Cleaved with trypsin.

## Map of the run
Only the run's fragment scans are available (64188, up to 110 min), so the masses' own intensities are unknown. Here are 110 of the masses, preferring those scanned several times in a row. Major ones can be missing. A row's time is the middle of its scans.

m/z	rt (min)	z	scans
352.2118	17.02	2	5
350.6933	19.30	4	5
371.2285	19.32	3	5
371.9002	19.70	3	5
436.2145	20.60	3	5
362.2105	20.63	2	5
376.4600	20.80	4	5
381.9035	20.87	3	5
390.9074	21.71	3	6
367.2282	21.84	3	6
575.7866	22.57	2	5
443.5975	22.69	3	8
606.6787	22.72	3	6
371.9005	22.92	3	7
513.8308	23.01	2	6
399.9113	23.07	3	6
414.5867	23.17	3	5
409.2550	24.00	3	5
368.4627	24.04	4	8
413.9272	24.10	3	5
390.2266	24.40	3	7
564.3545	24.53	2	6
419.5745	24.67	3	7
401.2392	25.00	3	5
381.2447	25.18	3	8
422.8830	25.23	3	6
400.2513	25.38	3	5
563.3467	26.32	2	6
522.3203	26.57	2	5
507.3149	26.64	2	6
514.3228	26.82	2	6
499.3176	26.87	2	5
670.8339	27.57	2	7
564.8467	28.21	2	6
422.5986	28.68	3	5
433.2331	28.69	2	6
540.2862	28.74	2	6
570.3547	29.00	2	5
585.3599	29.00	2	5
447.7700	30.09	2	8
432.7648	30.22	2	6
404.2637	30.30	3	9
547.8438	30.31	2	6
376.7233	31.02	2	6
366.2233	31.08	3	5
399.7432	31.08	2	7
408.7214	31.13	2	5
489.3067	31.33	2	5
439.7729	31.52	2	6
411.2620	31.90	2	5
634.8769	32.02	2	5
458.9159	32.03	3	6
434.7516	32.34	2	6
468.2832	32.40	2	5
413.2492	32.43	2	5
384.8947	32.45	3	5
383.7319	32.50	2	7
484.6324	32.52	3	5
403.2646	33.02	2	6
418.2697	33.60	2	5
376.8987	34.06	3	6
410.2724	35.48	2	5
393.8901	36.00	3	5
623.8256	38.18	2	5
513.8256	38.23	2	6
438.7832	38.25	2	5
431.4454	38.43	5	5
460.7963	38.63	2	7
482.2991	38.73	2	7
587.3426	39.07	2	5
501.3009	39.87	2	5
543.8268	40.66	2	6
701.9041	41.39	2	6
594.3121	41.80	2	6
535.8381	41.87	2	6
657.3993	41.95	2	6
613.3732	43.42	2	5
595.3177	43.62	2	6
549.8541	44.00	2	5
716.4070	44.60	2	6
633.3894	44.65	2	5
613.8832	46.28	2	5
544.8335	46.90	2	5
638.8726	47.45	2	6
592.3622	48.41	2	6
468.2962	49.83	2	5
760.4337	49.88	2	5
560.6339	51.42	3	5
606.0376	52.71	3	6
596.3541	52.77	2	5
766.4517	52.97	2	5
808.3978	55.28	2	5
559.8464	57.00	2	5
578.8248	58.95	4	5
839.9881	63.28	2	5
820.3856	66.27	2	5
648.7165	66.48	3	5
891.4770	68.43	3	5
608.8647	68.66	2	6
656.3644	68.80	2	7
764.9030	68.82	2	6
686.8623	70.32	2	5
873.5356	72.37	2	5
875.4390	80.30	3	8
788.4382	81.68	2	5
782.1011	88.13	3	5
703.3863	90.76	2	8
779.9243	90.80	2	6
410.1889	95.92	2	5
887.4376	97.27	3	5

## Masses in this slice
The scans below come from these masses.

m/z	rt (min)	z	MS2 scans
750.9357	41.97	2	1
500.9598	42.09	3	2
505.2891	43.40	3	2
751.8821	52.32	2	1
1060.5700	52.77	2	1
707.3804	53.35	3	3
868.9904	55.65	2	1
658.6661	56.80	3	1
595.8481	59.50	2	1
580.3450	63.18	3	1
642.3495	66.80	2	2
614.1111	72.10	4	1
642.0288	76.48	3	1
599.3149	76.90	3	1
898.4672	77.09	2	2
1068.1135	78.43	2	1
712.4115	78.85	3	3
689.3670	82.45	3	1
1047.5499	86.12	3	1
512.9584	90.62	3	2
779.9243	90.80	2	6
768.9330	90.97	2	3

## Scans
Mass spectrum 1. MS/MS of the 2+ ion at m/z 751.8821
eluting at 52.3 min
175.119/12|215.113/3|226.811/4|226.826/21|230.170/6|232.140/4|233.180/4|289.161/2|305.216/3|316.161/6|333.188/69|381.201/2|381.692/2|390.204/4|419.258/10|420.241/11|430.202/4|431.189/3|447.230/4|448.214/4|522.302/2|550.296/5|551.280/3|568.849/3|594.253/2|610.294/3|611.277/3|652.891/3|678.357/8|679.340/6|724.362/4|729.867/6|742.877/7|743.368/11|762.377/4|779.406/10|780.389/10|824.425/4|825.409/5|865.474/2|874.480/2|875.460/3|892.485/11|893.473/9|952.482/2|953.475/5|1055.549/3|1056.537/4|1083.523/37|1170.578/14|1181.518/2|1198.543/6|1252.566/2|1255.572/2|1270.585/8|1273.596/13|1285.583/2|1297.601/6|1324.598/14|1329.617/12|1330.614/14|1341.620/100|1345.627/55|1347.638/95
Fragment ions:
y1 +R: 175.12
y2 +G: 232.14
y3 +T: 333.19
y4 +N[Deamidated]: 448.21
y5 +Y: 611.28
y6 +L: 724.36
y7 +T: 825.41
y8 +Q: 953.48
b1 +[TMTpro]-N: 419.26
b2 +M: 550.30
b3 +Q: 678.36
b4 +T: 779.41
b5 +L: 892.49
b6 +Y: 1055.55
b7 +N[Deamidated]: 1170.58
y2-NH3: 215.11
y3-NH3: 316.16
y4-H2O: 430.20
y4-NH3: 431.19
y5-NH3: 594.25
b4-NH3: 762.38
b5-H2O: 874.48
b5-NH3: 875.46
a2: 522.30
prec-H2O++: 742.88
prec-NH3++: 743.37
tag ion: 305.22
Top hit: [TMTpro]-NMQTLYN[Deamidated]TGR, 99%

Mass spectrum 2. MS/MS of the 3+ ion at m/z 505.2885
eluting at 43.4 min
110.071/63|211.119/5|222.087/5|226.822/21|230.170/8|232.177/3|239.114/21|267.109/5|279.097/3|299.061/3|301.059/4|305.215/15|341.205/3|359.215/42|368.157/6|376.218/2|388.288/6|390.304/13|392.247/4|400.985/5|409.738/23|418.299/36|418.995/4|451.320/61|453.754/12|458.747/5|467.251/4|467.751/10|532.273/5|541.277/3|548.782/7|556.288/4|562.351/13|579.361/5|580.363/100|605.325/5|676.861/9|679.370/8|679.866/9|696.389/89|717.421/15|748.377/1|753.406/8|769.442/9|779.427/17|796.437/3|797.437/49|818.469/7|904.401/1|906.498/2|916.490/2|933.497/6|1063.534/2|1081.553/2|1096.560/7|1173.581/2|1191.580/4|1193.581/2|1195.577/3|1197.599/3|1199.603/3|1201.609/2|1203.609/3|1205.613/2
Fragment ions:
y1 +K[TMTpro]: 451.32
y2 +E: 580.36
y3 +H: 717.42
y3++: 359.22
y4 +T: 818.47
y4++: 409.74
y5 +D: 933.50
y5++: 467.25
y6 +Y: 1096.56
y6++: 548.78
b1 +[TMTpro]-I: 418.30
b3 +YD: 696.39
b4 +T: 797.44
b5++ +H: 467.75
b6 +E: 1063.53
b6++: 532.27
y2-H2O: 562.35
b4-H2O: 779.43
b5-H2O: 916.49
b5-H2O++: 458.75
a1: 390.30
a4: 769.44
int(TH-CO): 211.12
int(TH): 239.11
int(HE): 267.11
int(YD): 279.10
int(THE): 368.16
imm H: 110.07
tag ion: 305.22
Top hit: [TMTpro]-IYDTHEK[TMTpro], 99%

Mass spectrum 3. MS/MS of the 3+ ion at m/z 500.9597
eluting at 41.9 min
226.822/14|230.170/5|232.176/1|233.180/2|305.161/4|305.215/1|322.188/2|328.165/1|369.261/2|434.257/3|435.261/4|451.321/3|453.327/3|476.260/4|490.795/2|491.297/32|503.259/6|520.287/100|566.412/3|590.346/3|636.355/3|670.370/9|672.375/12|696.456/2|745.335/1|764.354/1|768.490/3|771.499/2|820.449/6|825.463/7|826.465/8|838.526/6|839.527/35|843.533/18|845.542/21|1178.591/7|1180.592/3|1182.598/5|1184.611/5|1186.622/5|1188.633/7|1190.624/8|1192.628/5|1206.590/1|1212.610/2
Fragment ions:
y2 +FR: 322.19
y4 +PT: 520.29
y6 +ED: 764.35
b1++ +[TMTpro]-K[TMTpro]: 369.26
b3++ +ED: 491.30
b5++ +PT: 590.35
y2-NH3: 305.16
y4-NH3: 503.26
tag ion: 305.22
Top hit: [TMTpro]-K[TMTpro]EDPTFR, 70%; alternatively something unlisted, 30%

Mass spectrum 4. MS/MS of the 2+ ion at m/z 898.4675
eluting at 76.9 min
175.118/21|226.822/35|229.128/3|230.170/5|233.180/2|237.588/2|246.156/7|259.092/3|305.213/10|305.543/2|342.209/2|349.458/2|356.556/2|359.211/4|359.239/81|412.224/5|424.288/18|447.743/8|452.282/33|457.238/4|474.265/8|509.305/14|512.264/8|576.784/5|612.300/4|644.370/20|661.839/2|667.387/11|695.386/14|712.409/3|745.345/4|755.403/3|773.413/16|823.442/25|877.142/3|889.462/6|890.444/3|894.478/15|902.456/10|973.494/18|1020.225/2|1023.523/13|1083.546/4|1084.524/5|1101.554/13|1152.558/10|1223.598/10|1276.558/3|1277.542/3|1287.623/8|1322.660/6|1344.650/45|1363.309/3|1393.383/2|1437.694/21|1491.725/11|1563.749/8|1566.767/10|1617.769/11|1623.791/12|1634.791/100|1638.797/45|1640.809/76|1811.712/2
Fragment ions:
y1 +R: 175.12
y2 +A: 246.16
y3 +I: 359.24
y4 +D: 474.27
y6 +AV: 644.37
y7 +E: 773.41
y8 +E: 902.46
y9 +A: 973.49
y10 +Q: 1101.55
y11 +W: 1287.62
y12 +G: 1344.65
b1 +[TMTpro]-F: 452.28
b2 +G: 509.31
b3 +W: 695.39
b4 +Q: 823.44
b5 +A: 894.48
b6 +E: 1023.52
b7 +E: 1152.56
b8 +A: 1223.60
b9 +V: 1322.66
b10 +D: 1437.69
y2-NH3: 229.13
y3-NH3: 342.21
y4-NH3: 457.24
y7-H2O: 755.40
y10-H2O: 1083.55
y10-NH3: 1084.52
a1: 424.29
a3: 667.39
prec-H2O++: 889.46
int(EE): 259.09
tag ion: 305.21
Top hit: [TMTpro]-FGWQAEEAVDIAR, 99%

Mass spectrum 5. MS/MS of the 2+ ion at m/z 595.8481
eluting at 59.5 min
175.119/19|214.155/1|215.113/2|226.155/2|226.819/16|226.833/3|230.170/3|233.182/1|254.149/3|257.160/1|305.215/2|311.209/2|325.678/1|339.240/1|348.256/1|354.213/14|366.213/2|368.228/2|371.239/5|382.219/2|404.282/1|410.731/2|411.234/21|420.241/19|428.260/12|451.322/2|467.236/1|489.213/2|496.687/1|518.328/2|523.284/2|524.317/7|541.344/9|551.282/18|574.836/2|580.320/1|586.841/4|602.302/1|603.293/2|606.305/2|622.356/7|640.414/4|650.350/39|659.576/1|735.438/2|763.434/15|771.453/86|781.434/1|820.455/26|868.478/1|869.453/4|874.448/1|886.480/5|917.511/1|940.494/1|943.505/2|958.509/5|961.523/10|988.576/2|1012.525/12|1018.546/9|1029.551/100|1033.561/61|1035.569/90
Fragment ions:
y1 +R: 175.12
y3 +PV: 371.24
y4 +G: 428.26
y5 +I: 541.34
y6 +V: 640.41
y7 +M: 771.45
b1 +[TMTpro]-D: 420.24
b2 +M: 551.28
b3 +V: 650.35
b4 +I: 763.43
b5 +G: 820.46
b6 +P: 917.51
y2-NH3: 257.16
y3-NH3: 354.21
y4-NH3: 411.23
y5-NH3: 524.32
a2: 523.28
a3: 622.36
a4: 735.44
prec-H2O++: 586.84
int(GPV): 254.15
tag ion: 305.22
Top hit: [TMTpro]-DMVIGPVR, 99%

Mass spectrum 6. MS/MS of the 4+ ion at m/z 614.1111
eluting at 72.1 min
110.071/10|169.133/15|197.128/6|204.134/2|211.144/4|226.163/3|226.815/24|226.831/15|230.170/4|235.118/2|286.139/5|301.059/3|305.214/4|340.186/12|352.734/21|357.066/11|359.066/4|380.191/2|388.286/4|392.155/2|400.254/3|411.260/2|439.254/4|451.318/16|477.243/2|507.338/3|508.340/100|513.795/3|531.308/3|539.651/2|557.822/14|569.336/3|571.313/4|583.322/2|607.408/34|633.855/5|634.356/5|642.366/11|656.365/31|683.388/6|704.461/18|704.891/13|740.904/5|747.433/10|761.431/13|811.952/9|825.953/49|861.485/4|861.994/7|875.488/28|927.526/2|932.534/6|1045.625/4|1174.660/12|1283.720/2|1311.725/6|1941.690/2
Fragment ions:
y1 +K[TMTpro]: 451.32
y1++: 226.16
y2 +G: 508.34
y3 +V: 607.41
y4 +P: 704.46
y4++: 352.73
b3 +GLD: 286.14
b6 +VK[TMTpro]D: 932.53
b7 +L: 1045.63
b8 +E: 1174.66
b9 +H: 1311.73
b9++: 656.37
b10++ +P: 704.89
b11++ +I: 761.43
b12++ +E: 825.95
b13++ +V: 875.49
b5-H2O++: 400.25
a9: 1283.72
int(VP-CO): 169.13
int(VP): 197.13
int(PI): 211.14
int(HP): 235.12
int(PIE): 340.19
int(LEH): 380.19
int(PIEV): 439.25
int(LEHP): 477.24
imm H: 110.07
tag ion: 305.21
Top hit: GLDVK[TMTpro]DLEHPIEVPVGK[TMTpro], 99%

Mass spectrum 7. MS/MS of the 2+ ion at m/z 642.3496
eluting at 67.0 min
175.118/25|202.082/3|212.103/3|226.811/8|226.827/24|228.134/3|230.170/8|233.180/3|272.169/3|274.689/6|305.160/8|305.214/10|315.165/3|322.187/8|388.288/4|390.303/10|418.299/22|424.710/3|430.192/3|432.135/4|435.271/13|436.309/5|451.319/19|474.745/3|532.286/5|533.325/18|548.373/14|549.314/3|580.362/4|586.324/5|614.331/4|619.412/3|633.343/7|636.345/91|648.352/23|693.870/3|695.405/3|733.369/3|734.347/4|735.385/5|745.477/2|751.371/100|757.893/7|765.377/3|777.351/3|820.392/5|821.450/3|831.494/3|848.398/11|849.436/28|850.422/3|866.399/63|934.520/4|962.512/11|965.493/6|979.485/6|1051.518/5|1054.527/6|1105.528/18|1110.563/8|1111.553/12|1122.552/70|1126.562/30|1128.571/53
Fragment ions:
y1 +R: 175.12
y2 +F: 322.19
y3 +L: 435.27
y4 +N: 549.31
y5 +S: 636.35
y6 +D: 751.37
y7 +N[Deamidated]: 866.40
b1 +[TMTpro]-L: 418.30
b2 +N[Deamidated]: 533.33
b3 +D: 648.35
b4 +S: 735.39
b6 +NL: 962.51
y2-NH3: 305.16
y4-NH3: 532.29
y6-H2O: 733.37
y6-NH3: 734.35
y7-H2O: 848.40
a1: 390.30
a6: 934.52
prec-H2O++: 633.34
int(SN): 202.08
int(NL): 228.13
int(SNL): 315.17
int(DSNL): 430.19
int(N[Deamidated]DSN): 432.14
tag ion: 305.21
Top hit: [TMTpro]-LN[Deamidated]DSNLFR, 99%

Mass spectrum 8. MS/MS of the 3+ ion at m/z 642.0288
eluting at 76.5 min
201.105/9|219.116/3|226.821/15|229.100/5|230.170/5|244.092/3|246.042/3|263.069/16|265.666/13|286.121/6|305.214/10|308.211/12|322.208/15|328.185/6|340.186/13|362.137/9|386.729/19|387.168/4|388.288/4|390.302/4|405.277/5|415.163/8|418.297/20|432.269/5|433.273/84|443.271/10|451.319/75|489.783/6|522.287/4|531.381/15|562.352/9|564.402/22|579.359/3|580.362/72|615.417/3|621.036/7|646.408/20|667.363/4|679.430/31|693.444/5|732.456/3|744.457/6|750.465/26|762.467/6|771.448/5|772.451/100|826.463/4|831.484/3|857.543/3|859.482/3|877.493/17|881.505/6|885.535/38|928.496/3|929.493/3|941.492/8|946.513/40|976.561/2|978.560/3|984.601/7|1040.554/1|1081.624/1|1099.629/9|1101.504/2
Fragment ions:
y1 +K[TMTpro]: 451.32
y2 +I: 564.40
y3 +E: 693.44
y4 +G: 750.47
y5 +M: 881.51
y6 +P: 978.56
y6++: 489.78
b1 +[TMTpro]-L: 418.30
b2 +L: 531.38
b3 +D: 646.41
b5 +QG: 831.48
b6 +D: 946.51
y4-H2O: 732.46
b6-H2O: 928.50
b6-NH3: 929.49
a1: 390.30
int(PMG): 286.12
int(PMGE): 415.16
tag ion: 305.21
Top hit: [TMTpro]-LLDQGDPMGEIK[TMTpro], 99%
Probably co-isolated: [TMTpro]-QPLELVDM[Oxidation]VEK[TMTpro] [z=3] - y2 580.36, y3 679.43, b4 772.45, y4 826.46, b5 885.54, y5 941.49, b6 984.60, y6 1040.55, b7 1099.63

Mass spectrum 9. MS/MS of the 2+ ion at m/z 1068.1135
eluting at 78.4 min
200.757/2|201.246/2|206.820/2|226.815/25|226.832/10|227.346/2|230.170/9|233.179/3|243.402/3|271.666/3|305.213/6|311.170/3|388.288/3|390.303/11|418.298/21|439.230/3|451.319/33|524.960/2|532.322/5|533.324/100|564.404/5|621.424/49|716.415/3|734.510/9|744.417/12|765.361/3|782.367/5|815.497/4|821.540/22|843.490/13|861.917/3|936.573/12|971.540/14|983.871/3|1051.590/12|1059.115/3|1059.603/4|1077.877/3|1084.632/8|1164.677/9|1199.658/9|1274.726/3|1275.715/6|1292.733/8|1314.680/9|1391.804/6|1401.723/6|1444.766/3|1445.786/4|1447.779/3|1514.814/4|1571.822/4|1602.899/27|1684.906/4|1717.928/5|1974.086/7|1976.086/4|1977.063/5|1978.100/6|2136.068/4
Fragment ions:
y1 +K[TMTpro]: 451.32
y2 +I: 564.40
y3 +G: 621.42
y4 +I: 734.51
y5 +S: 821.54
y6 +D: 936.57
y7 +D: 1051.59
y8 +L: 1164.68
y9 +Q: 1292.73
y10 +V: 1391.80
y12 +PN: 1602.90
y13 +D: 1717.93
b1 +[TMTpro]-L: 418.30
b2 +D: 533.32
b4 +PN: 744.42
b5 +V: 843.49
b6 +Q: 971.54
b7 +L: 1084.63
b8 +D: 1199.66
b9 +D: 1314.68
b10 +S: 1401.72
b12 +IG: 1571.82
b13 +I: 1684.91
y9-H2O: 1274.73
y9-NH3: 1275.72
a1: 390.30
a5: 815.50
prec-H2O++: 1059.12
prec-NH3++: 1059.60
int(PNV): 311.17
int(PNVQ): 439.23
tag ion: 305.21
Top hit: [TMTpro]-LDPNVQLDDSIGIK[TMTpro], 99%

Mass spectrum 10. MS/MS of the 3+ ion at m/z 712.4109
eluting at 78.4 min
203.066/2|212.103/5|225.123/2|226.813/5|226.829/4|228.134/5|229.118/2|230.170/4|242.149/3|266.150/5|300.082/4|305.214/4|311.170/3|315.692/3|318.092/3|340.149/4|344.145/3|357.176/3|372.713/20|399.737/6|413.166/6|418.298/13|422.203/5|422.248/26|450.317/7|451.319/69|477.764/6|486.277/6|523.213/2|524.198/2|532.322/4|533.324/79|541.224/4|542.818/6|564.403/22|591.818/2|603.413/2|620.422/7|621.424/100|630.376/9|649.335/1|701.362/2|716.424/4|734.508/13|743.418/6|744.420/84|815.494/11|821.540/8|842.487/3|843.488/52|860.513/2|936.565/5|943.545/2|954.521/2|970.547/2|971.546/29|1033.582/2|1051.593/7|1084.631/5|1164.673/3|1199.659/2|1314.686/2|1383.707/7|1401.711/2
The same neutral mass as scan 9, at another charge and at about the same time. Recurring here: scan 9's y1, y2, y3, y4, y5, y6, y7 and y8.
Fragment ions:
y1 +K[TMTpro]: 451.32
y2 +I: 564.40
y3 +G: 621.42
y4 +I: 734.51
y5 +S: 821.54
y6 +D: 936.57
y7 +D: 1051.59
y8 +L: 1164.67
b1 +[TMTpro]-L: 418.30
b2 +D: 533.32
b3 +P: 630.38
b4 +N: 744.42
b5 +V: 843.49
b6 +Q: 971.55
b7 +L: 1084.63
b8 +D: 1199.66
b9 +D: 1314.69
b10 +S: 1401.71
y3-H2O: 603.41
y7-H2O: 1033.58
b6-NH3: 954.52
b10-H2O: 1383.71
a4: 716.42
a5: 815.49
a6: 943.55
int(DS): 203.07
int(PN): 212.10
int(VQ): 228.13
int(LD): 229.12
int(QL): 242.15
int(DDS-H2O): 300.08
int(PNV): 311.17
int(DDS): 318.09
int(LDD): 344.15
int(QLD): 357.18
tag ion: 305.21
Top hit: [TMTpro]-LDPNVQLDDSIGIK[TMTpro], 99%

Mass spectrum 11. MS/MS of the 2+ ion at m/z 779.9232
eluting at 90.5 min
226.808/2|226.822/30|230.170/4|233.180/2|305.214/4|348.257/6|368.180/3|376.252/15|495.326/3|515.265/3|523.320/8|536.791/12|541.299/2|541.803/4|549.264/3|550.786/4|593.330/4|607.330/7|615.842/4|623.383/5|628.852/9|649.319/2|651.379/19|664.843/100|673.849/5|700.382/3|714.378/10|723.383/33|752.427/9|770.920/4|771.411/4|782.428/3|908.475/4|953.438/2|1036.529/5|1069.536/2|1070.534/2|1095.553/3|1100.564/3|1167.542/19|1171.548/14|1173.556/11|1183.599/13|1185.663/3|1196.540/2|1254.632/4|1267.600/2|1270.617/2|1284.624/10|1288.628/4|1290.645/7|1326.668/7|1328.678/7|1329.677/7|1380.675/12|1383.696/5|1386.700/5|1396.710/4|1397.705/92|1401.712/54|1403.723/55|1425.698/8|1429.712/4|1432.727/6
Fragment ions:
y8: 908.48
y9 +Q: 1036.53
y10 +F: 1183.60
b1 +[TMTpro]-A: 376.25
b2 +F: 523.32
b3 +Q: 651.38
b7: 1100.56
b9 +ID: 1328.68
a1: 348.26
a2: 495.33
a3: 623.38
prec-H2O++: 770.92
prec-NH3++: 771.41
tag ion: 305.21
b9 isotope: 1329.68
Top hit: [TMTpro]-AFQELNAIDVL + a sodium ion in place of a proton (+21.982 Da) (site open), 40%; alternatively something unlisted, 60%

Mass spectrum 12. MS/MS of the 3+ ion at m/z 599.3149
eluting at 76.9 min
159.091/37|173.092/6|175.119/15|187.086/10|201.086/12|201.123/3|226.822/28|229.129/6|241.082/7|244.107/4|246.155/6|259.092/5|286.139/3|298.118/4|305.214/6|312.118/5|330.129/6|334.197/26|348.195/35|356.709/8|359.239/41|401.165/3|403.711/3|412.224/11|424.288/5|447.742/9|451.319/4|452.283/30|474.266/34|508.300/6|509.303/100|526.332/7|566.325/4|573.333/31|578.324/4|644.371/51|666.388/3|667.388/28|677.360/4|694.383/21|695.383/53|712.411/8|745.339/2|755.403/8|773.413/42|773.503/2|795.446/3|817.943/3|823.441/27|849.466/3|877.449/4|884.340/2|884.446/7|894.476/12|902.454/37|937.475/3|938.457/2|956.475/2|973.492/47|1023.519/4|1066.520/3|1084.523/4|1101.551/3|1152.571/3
Same neutral mass as scan 4, in a different charge state and at about the same time. Recurring here: that scan's y2, y3, y4, y6, y7, y8, y9 and y10.
Fragment ions:
y1 +R: 175.12
y2 +A: 246.16
y3 +I: 359.24
y4 +D: 474.27
y5 +V: 573.33
y6 +A: 644.37
y7 +E: 773.41
y8 +E: 902.45
y9 +A: 973.49
y10 +Q: 1101.55
b1 +[TMTpro]-F: 452.28
b2 +G: 509.30
b3 +W: 695.38
b4 +Q: 823.44
b5 +A: 894.48
b6 +E: 1023.52
b7 +E: 1152.57
y2-NH3: 229.13
y7-H2O: 755.40
y8-H2O: 884.45
y10-NH3: 1084.52
b5-NH3: 877.45
a1: 424.29
a3: 667.39
a4: 795.45
int(AE-CO): 173.09
int(AE): 201.09
int(EE-H2O): 241.08
int(GW): 244.11
int(EE): 259.09
int(AVD): 286.14
int(AEE-H2O): 312.12
int(AEE): 330.13
int(AEEA): 401.17
imm W: 159.09
tag ion: 305.21
Top hit: [TMTpro]-FGWQAEEAVDIAR, 99%

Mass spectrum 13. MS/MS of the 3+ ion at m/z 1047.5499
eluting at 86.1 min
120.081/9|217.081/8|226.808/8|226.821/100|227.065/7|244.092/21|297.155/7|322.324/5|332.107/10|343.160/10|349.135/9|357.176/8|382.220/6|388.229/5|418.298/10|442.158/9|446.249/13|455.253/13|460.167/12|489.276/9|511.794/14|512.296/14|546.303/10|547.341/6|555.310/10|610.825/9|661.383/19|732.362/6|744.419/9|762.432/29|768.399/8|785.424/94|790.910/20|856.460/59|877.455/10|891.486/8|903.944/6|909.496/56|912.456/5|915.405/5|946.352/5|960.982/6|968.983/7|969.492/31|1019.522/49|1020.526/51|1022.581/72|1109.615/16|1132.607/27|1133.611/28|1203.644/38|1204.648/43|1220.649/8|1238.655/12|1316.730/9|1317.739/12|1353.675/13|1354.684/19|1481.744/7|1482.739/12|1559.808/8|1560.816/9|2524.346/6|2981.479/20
Fragment ions:
y3 +VNR: 388.23
y4 +T: 489.28
y7 +PQA: 785.42
y8 +A: 856.46
y9 +Y: 1019.52
y10 +L: 1132.61
y11 +A: 1203.64
y12 +L: 1316.73
y14 +DQ: 1559.81
b1 +[TMTpro]-I: 418.30
b2 +E: 547.34
b3 +N: 661.38
b4 +T: 762.43
b5 +F: 909.50
b6 +L: 1022.58
b7 +S: 1109.62
b8 +E: 1238.66
b9 +D: 1353.68
b10 +Q: 1481.74
y7-NH3: 768.40
b4-H2O: 744.42
b5-H2O: 891.49
b8-H2O: 1220.65
int(SE): 217.08
int(EN): 244.09
int(APQ): 297.16
int(SED): 332.11
int(DQV): 343.16
int(DQL): 357.18
int(SEDQ): 460.17
imm F: 120.08
y9 isotope: 1020.53
y10 isotope: 1133.61
y11 isotope: 1204.65
y12 isotope: 1317.74
b9 isotope: 1354.68
b10 isotope: 1482.74
y14 isotope: 1560.82
Top hit: [TMTpro]-IENTFLSEDQVDQLALYAPQATVNR as its M+1 isotope, 99%

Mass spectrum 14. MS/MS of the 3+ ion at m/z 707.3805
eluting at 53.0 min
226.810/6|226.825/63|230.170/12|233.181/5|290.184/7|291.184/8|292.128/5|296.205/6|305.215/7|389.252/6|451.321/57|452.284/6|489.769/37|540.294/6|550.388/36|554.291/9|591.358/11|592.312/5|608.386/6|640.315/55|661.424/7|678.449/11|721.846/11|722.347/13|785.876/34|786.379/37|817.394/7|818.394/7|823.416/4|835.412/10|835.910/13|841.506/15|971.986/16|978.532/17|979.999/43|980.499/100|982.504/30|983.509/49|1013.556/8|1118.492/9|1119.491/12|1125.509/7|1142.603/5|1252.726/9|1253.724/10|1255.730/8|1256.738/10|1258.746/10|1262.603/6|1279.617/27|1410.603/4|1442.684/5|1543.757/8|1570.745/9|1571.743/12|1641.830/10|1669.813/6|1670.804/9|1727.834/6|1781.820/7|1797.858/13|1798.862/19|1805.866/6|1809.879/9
Fragment ions:
y1 +K[TMTpro]: 451.32
y2 +V: 550.39
y3 +Q: 678.45
y4 +Y: 841.51
y6 +GD: 1013.56
y7 +E: 1142.60
b1 +[TMTpro]-F: 452.28
b2 +R: 608.39
b6: 978.53
b6++: 489.77
b7++ +E: 554.29
b9 +GD: 1279.62
b9++: 640.32
b10 +Y: 1442.68
b10++: 721.85
b11 +Q: 1570.75
b11++: 785.88
b12 +V: 1669.81
b12++: 835.41
y3-NH3: 661.42
b2-NH3: 591.36
b9-NH3: 1262.60
tag ion: 305.22
b10++ isotope: 722.35
b11++ isotope: 786.38
b12++ isotope: 835.91
b11 isotope: 1571.74
b12 isotope: 1670.80
Top hit: [TMTpro]-FRPGTDEGDYQVK[TMTpro], 99%

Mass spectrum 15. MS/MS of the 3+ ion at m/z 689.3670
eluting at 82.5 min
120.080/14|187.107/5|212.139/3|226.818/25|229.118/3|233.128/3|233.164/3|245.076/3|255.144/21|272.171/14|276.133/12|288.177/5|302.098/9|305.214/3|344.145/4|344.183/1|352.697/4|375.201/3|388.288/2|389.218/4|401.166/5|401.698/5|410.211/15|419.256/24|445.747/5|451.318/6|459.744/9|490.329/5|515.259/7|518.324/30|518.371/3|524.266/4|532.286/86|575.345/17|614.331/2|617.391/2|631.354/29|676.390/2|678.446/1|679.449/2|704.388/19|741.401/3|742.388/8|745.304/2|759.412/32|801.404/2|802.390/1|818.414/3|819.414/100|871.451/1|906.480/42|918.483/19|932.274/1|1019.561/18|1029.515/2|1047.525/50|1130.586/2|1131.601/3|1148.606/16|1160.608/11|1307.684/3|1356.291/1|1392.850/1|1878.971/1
Fragment ions:
y2 +PR: 272.17
y4 +PY: 532.29
y5 +V: 631.35
y6 +Q: 759.41
y7 +F: 906.48
y8 +L: 1019.56
y9 +E: 1148.61
b1 +[TMTpro]-N: 419.26
b2 +V: 518.32
b3 +G: 575.35
b4 +E: 704.39
b5 +D: 819.41
b6 +V: 918.48
b7 +E: 1047.53
b8 +L: 1160.61
b9 +F: 1307.68
y2-NH3: 255.14
y4-NH3: 515.26
y5-NH3: 614.33
y6-NH3: 742.39
y9-H2O: 1130.59
b5-H2O: 801.40
b5-NH3: 802.39
b7-H2O: 1029.52
a2: 490.33
a4: 676.39
int(VE): 229.12
int(ED): 245.08
int(FQ): 276.13
int(GED): 302.10
int(EDV): 344.15
int(FQV): 375.20
int(LFQ): 389.22
int(VGED): 401.17
imm F: 120.08
tag ion: 305.21
Top hit: [TMTpro]-NVGEDVELFQVPYPR, 99%

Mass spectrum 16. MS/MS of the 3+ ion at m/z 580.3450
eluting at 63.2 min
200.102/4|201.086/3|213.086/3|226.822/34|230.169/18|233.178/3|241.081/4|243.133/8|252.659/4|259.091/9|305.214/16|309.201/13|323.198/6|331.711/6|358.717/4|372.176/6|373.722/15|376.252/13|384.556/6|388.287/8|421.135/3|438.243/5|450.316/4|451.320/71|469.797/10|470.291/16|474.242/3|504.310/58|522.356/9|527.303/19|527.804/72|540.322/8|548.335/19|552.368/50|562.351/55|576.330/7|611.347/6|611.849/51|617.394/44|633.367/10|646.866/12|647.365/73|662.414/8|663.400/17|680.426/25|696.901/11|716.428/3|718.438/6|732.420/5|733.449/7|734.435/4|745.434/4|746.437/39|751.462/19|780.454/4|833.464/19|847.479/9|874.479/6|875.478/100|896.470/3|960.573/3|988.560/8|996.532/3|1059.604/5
Fragment ions:
y1 +K[TMTpro]: 451.32
y2 +T: 552.37
y3 +Q: 680.43
y4 +A: 751.46
b1 +[TMTpro]-A: 376.25
b2 +Q: 504.31
b3 +L: 617.39
b4 +Q[Deamidated]: 746.44
b5 +E: 875.48
b6 +I: 988.56
b7 +A: 1059.60
y3-H2O: 662.41
y3-NH3: 663.40
y3-H2O++: 331.71
y4-H2O: 733.45
y4-NH3: 734.44
a4: 718.44
a5: 847.48
a6: 960.57
int(AQ): 200.10
int(Q[Deamidated]E-H2O): 241.08
int(LQ[Deamidated]): 243.13
int(Q[Deamidated]E): 259.09
int(LQ[Deamidated]E): 372.18
tag ion: 305.21
Top hit: [TMTpro]-AQLQ[Deamidated]EIAQTK[TMTpro], 99%

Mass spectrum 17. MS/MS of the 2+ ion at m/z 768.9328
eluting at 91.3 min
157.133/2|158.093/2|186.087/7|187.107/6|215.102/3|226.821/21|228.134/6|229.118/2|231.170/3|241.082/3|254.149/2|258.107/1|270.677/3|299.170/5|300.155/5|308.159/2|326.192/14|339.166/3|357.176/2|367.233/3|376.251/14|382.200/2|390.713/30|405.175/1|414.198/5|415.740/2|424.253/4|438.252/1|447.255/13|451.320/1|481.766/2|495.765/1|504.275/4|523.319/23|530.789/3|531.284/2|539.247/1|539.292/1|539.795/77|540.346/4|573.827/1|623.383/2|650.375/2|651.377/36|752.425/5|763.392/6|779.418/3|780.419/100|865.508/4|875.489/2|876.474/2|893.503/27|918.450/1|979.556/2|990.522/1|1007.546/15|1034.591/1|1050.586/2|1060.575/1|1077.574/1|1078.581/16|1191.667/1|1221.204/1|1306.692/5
Fragment ions:
y2 +VL: 231.17
b1 +[TMTpro]-A: 376.25
b2 +F: 523.32
b3 +Q: 651.38
b4 +E: 780.42
b5 +L: 893.50
b6 +N: 1007.55
b7 +A: 1078.58
b8 +I: 1191.67
b9 +D: 1306.69
b4-NH3: 763.39
b5-H2O: 875.49
b5-NH3: 876.47
b6-NH3: 990.52
b7-H2O: 1060.58
a3: 623.38
a4: 752.43
a5: 865.51
a6: 979.56
a7: 1050.59
int(NA-CO): 158.09
int(NA): 186.09
int(DV-CO): 187.11
int(DV): 215.10
int(LN): 228.13
int(ID): 229.12
int(QE): 258.11
int(LNA): 299.17
int(AID): 300.16
int(ELN-H2O): 339.17
int(ELN): 357.18
int(FQE): 405.18
int(NAID): 414.20
Top hit: [TMTpro]-AFQELNAIDVL, 99%

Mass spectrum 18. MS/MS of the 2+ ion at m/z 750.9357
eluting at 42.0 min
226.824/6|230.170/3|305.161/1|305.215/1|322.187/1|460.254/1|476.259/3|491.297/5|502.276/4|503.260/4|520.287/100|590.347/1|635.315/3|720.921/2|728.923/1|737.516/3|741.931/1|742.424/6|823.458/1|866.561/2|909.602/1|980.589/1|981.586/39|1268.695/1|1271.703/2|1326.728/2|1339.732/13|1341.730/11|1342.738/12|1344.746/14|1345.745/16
Fragment ions:
y2 +FR: 322.19
y4 +PT: 520.29
y5 +D: 635.32
b1 +[TMTpro]-K[TMTpro]: 737.52
b2 +E: 866.56
b3 +D: 981.59
b5++ +PT: 590.35
y2-NH3: 305.16
y4-H2O: 502.28
y4-NH3: 503.26
prec-H2O++: 741.93
prec-NH3++: 742.42
tag ion: 305.22
Top hit: [TMTpro]-K[TMTpro]EDPTFR, 90%

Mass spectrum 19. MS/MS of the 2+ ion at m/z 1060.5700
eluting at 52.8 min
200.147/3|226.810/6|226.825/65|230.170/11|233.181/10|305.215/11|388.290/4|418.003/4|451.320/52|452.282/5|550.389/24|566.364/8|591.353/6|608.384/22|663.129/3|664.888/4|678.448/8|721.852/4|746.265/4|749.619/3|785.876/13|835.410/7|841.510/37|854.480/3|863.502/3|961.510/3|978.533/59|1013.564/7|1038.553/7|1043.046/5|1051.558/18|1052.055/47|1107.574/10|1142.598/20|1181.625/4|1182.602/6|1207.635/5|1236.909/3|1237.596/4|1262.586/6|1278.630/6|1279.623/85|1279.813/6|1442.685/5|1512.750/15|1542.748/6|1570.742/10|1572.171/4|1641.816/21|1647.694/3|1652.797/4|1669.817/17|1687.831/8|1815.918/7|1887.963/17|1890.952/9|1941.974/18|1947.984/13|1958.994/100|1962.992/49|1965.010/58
The same neutral mass as scan 14, in a different charge state and at about the same time. Shared peaks include that scan's b12, b12++, y1, y2, y3, y4, y6 and y7.
Fragment ions:
y1 +K[TMTpro]: 451.32
y2 +V: 550.39
y3 +Q: 678.45
y4 +Y: 841.51
y6 +GD: 1013.56
y7 +E: 1142.60
y11: 1512.75
b1 +[TMTpro]-F: 452.28
b2 +R: 608.38
b5 +PGT: 863.50
b6 +D: 978.53
b7 +E: 1107.57
b9 +GD: 1279.62
b10 +Y: 1442.69
b10++: 721.85
b11 +Q: 1570.74
b11++: 785.88
b12 +V: 1669.82
b12++: 835.41
b2-NH3: 591.35
b6-NH3: 961.51
b9-NH3: 1262.59
b12-NH3: 1652.80
a11: 1542.75
a12: 1641.82
prec-H2O++: 1051.56
prec-NH3++: 1052.06
tag ion: 305.22
Top hit: [TMTpro]-FRPGTDEGDYQVK[TMTpro], 99%

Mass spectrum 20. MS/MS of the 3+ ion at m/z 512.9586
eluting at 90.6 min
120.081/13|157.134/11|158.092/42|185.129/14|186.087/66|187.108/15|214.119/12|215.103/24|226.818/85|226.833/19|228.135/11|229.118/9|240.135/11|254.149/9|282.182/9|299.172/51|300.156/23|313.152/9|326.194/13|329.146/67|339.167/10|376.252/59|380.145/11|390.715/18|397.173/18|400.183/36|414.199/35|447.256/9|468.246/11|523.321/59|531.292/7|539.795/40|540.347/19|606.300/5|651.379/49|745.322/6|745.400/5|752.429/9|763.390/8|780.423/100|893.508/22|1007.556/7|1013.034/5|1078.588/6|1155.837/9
Same neutral mass as scan 17, at another charge. The peaks in common include scan 17's b1, b2, b3, b4, b5, b6 and b7.
Fragment ions:
b1 +[TMTpro]-A: 376.25
b2 +F: 523.32
b3 +Q: 651.38
b4 +E: 780.42
b5 +L: 893.51
b6 +N: 1007.56
b7 +A: 1078.59
b4-NH3: 763.39
a4: 752.43
int(LNA): 299.17
int(AID): 300.16
int(NAID): 414.20
imm F: 120.08
Top hit: [TMTpro]-AFQELNAIDVL, 99%

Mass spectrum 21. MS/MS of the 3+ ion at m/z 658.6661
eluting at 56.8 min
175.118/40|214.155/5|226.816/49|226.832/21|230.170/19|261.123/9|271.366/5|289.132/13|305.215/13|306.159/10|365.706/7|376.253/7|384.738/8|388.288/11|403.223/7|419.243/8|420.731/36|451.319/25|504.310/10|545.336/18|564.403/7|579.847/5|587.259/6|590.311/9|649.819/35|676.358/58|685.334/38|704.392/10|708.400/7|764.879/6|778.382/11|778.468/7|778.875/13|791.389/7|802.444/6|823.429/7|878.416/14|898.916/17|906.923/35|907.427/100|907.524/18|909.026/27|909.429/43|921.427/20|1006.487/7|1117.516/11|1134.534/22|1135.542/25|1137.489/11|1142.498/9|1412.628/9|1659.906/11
Fragment ions:
y1 +R: 175.12
y2 +M: 306.16
y3 +I: 419.24
y5 +AW: 676.36
y6 +D: 791.39
y7 +S: 878.42
y8 +Q: 1006.49
y9 +Q: 1134.53
y11 +YD: 1412.63
b4++: 420.73
b8++: 649.82
b9++ +A: 685.33
b10++ +W: 778.38
y2-NH3: 289.13
y9-NH3: 1117.52
b2-NH3: 545.34
b3-NH3: 708.40
b4-NH3: 823.43
tag ion: 305.22
y9 isotope: 1135.54
Top hit: [TMTpro]-TRYDQQSDAWIMR, 99%

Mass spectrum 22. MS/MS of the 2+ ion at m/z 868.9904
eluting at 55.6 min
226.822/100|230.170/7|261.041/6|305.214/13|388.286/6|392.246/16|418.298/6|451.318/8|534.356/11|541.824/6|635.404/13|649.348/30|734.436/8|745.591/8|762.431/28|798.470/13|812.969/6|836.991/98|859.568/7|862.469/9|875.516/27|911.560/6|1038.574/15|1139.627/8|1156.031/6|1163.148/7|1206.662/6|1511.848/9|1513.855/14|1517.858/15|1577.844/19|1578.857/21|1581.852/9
Fragment ions:
y1 +K[TMTpro]: 451.32
y4 +YTM[Oxidation]: 862.47
b1 +[TMTpro]-S: 392.25
b3 +QE: 649.35
b4 +I: 762.43
b5 +I: 875.52
b6 +Y: 1038.57
b7 +T: 1139.63
y2-CH4SO: 534.36
y3-CH4SO: 635.40
y4-CH4SO: 798.47
a4: 734.44
prec-CH4SO++: 836.99
tag ion: 305.21
Top hit: [TMTpro]-SQEIIYTM[Oxidation]K[TMTpro], 99%

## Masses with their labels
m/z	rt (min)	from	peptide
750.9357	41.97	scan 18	[TMTpro]-K[TMTpro]EDPTFR
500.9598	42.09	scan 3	[TMTpro]-K[TMTpro]EDPTFR (uncertain)
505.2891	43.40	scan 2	[TMTpro]-IYDTHEK[TMTpro]
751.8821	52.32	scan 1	[TMTpro]-NMQTLYN[Deamidated]TGR
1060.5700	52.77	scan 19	[TMTpro]-FRPGTDEGDYQVK[TMTpro]
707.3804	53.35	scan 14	[TMTpro]-FRPGTDEGDYQVK[TMTpro]
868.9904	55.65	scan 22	[TMTpro]-SQEIIYTM[Oxidation]K[TMTpro]
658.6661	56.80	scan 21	[TMTpro]-TRYDQQSDAWIMR
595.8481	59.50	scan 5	[TMTpro]-DMVIGPVR
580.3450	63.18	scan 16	[TMTpro]-AQLQ[Deamidated]EIAQTK[TMTpro]
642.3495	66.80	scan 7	[TMTpro]-LN[Deamidated]DSNLFR
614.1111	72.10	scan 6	GLDVK[TMTpro]DLEHPIEVPVGK[TMTpro]
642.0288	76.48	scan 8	[TMTpro]-LLDQGDPMGEIK[TMTpro]
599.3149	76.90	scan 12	[TMTpro]-FGWQAEEAVDIAR
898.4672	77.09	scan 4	[TMTpro]-FGWQAEEAVDIAR
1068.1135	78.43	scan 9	[TMTpro]-LDPNVQLDDSIGIK[TMTpro]
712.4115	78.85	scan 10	[TMTpro]-LDPNVQLDDSIGIK[TMTpro]
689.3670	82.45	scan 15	[TMTpro]-NVGEDVELFQVPYPR
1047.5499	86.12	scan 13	[TMTpro]-IENTFLSEDQVDQLALYAPQATVNR as its M+1 isotope
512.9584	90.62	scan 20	[TMTpro]-AFQELNAIDVL
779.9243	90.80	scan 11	[TMTpro]-AFQELNAIDVL and a sodium ion in place of a proton (+21.982 Da), position not fixed by the fragments (only a guess)
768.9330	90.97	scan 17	[TMTpro]-AFQELNAIDVL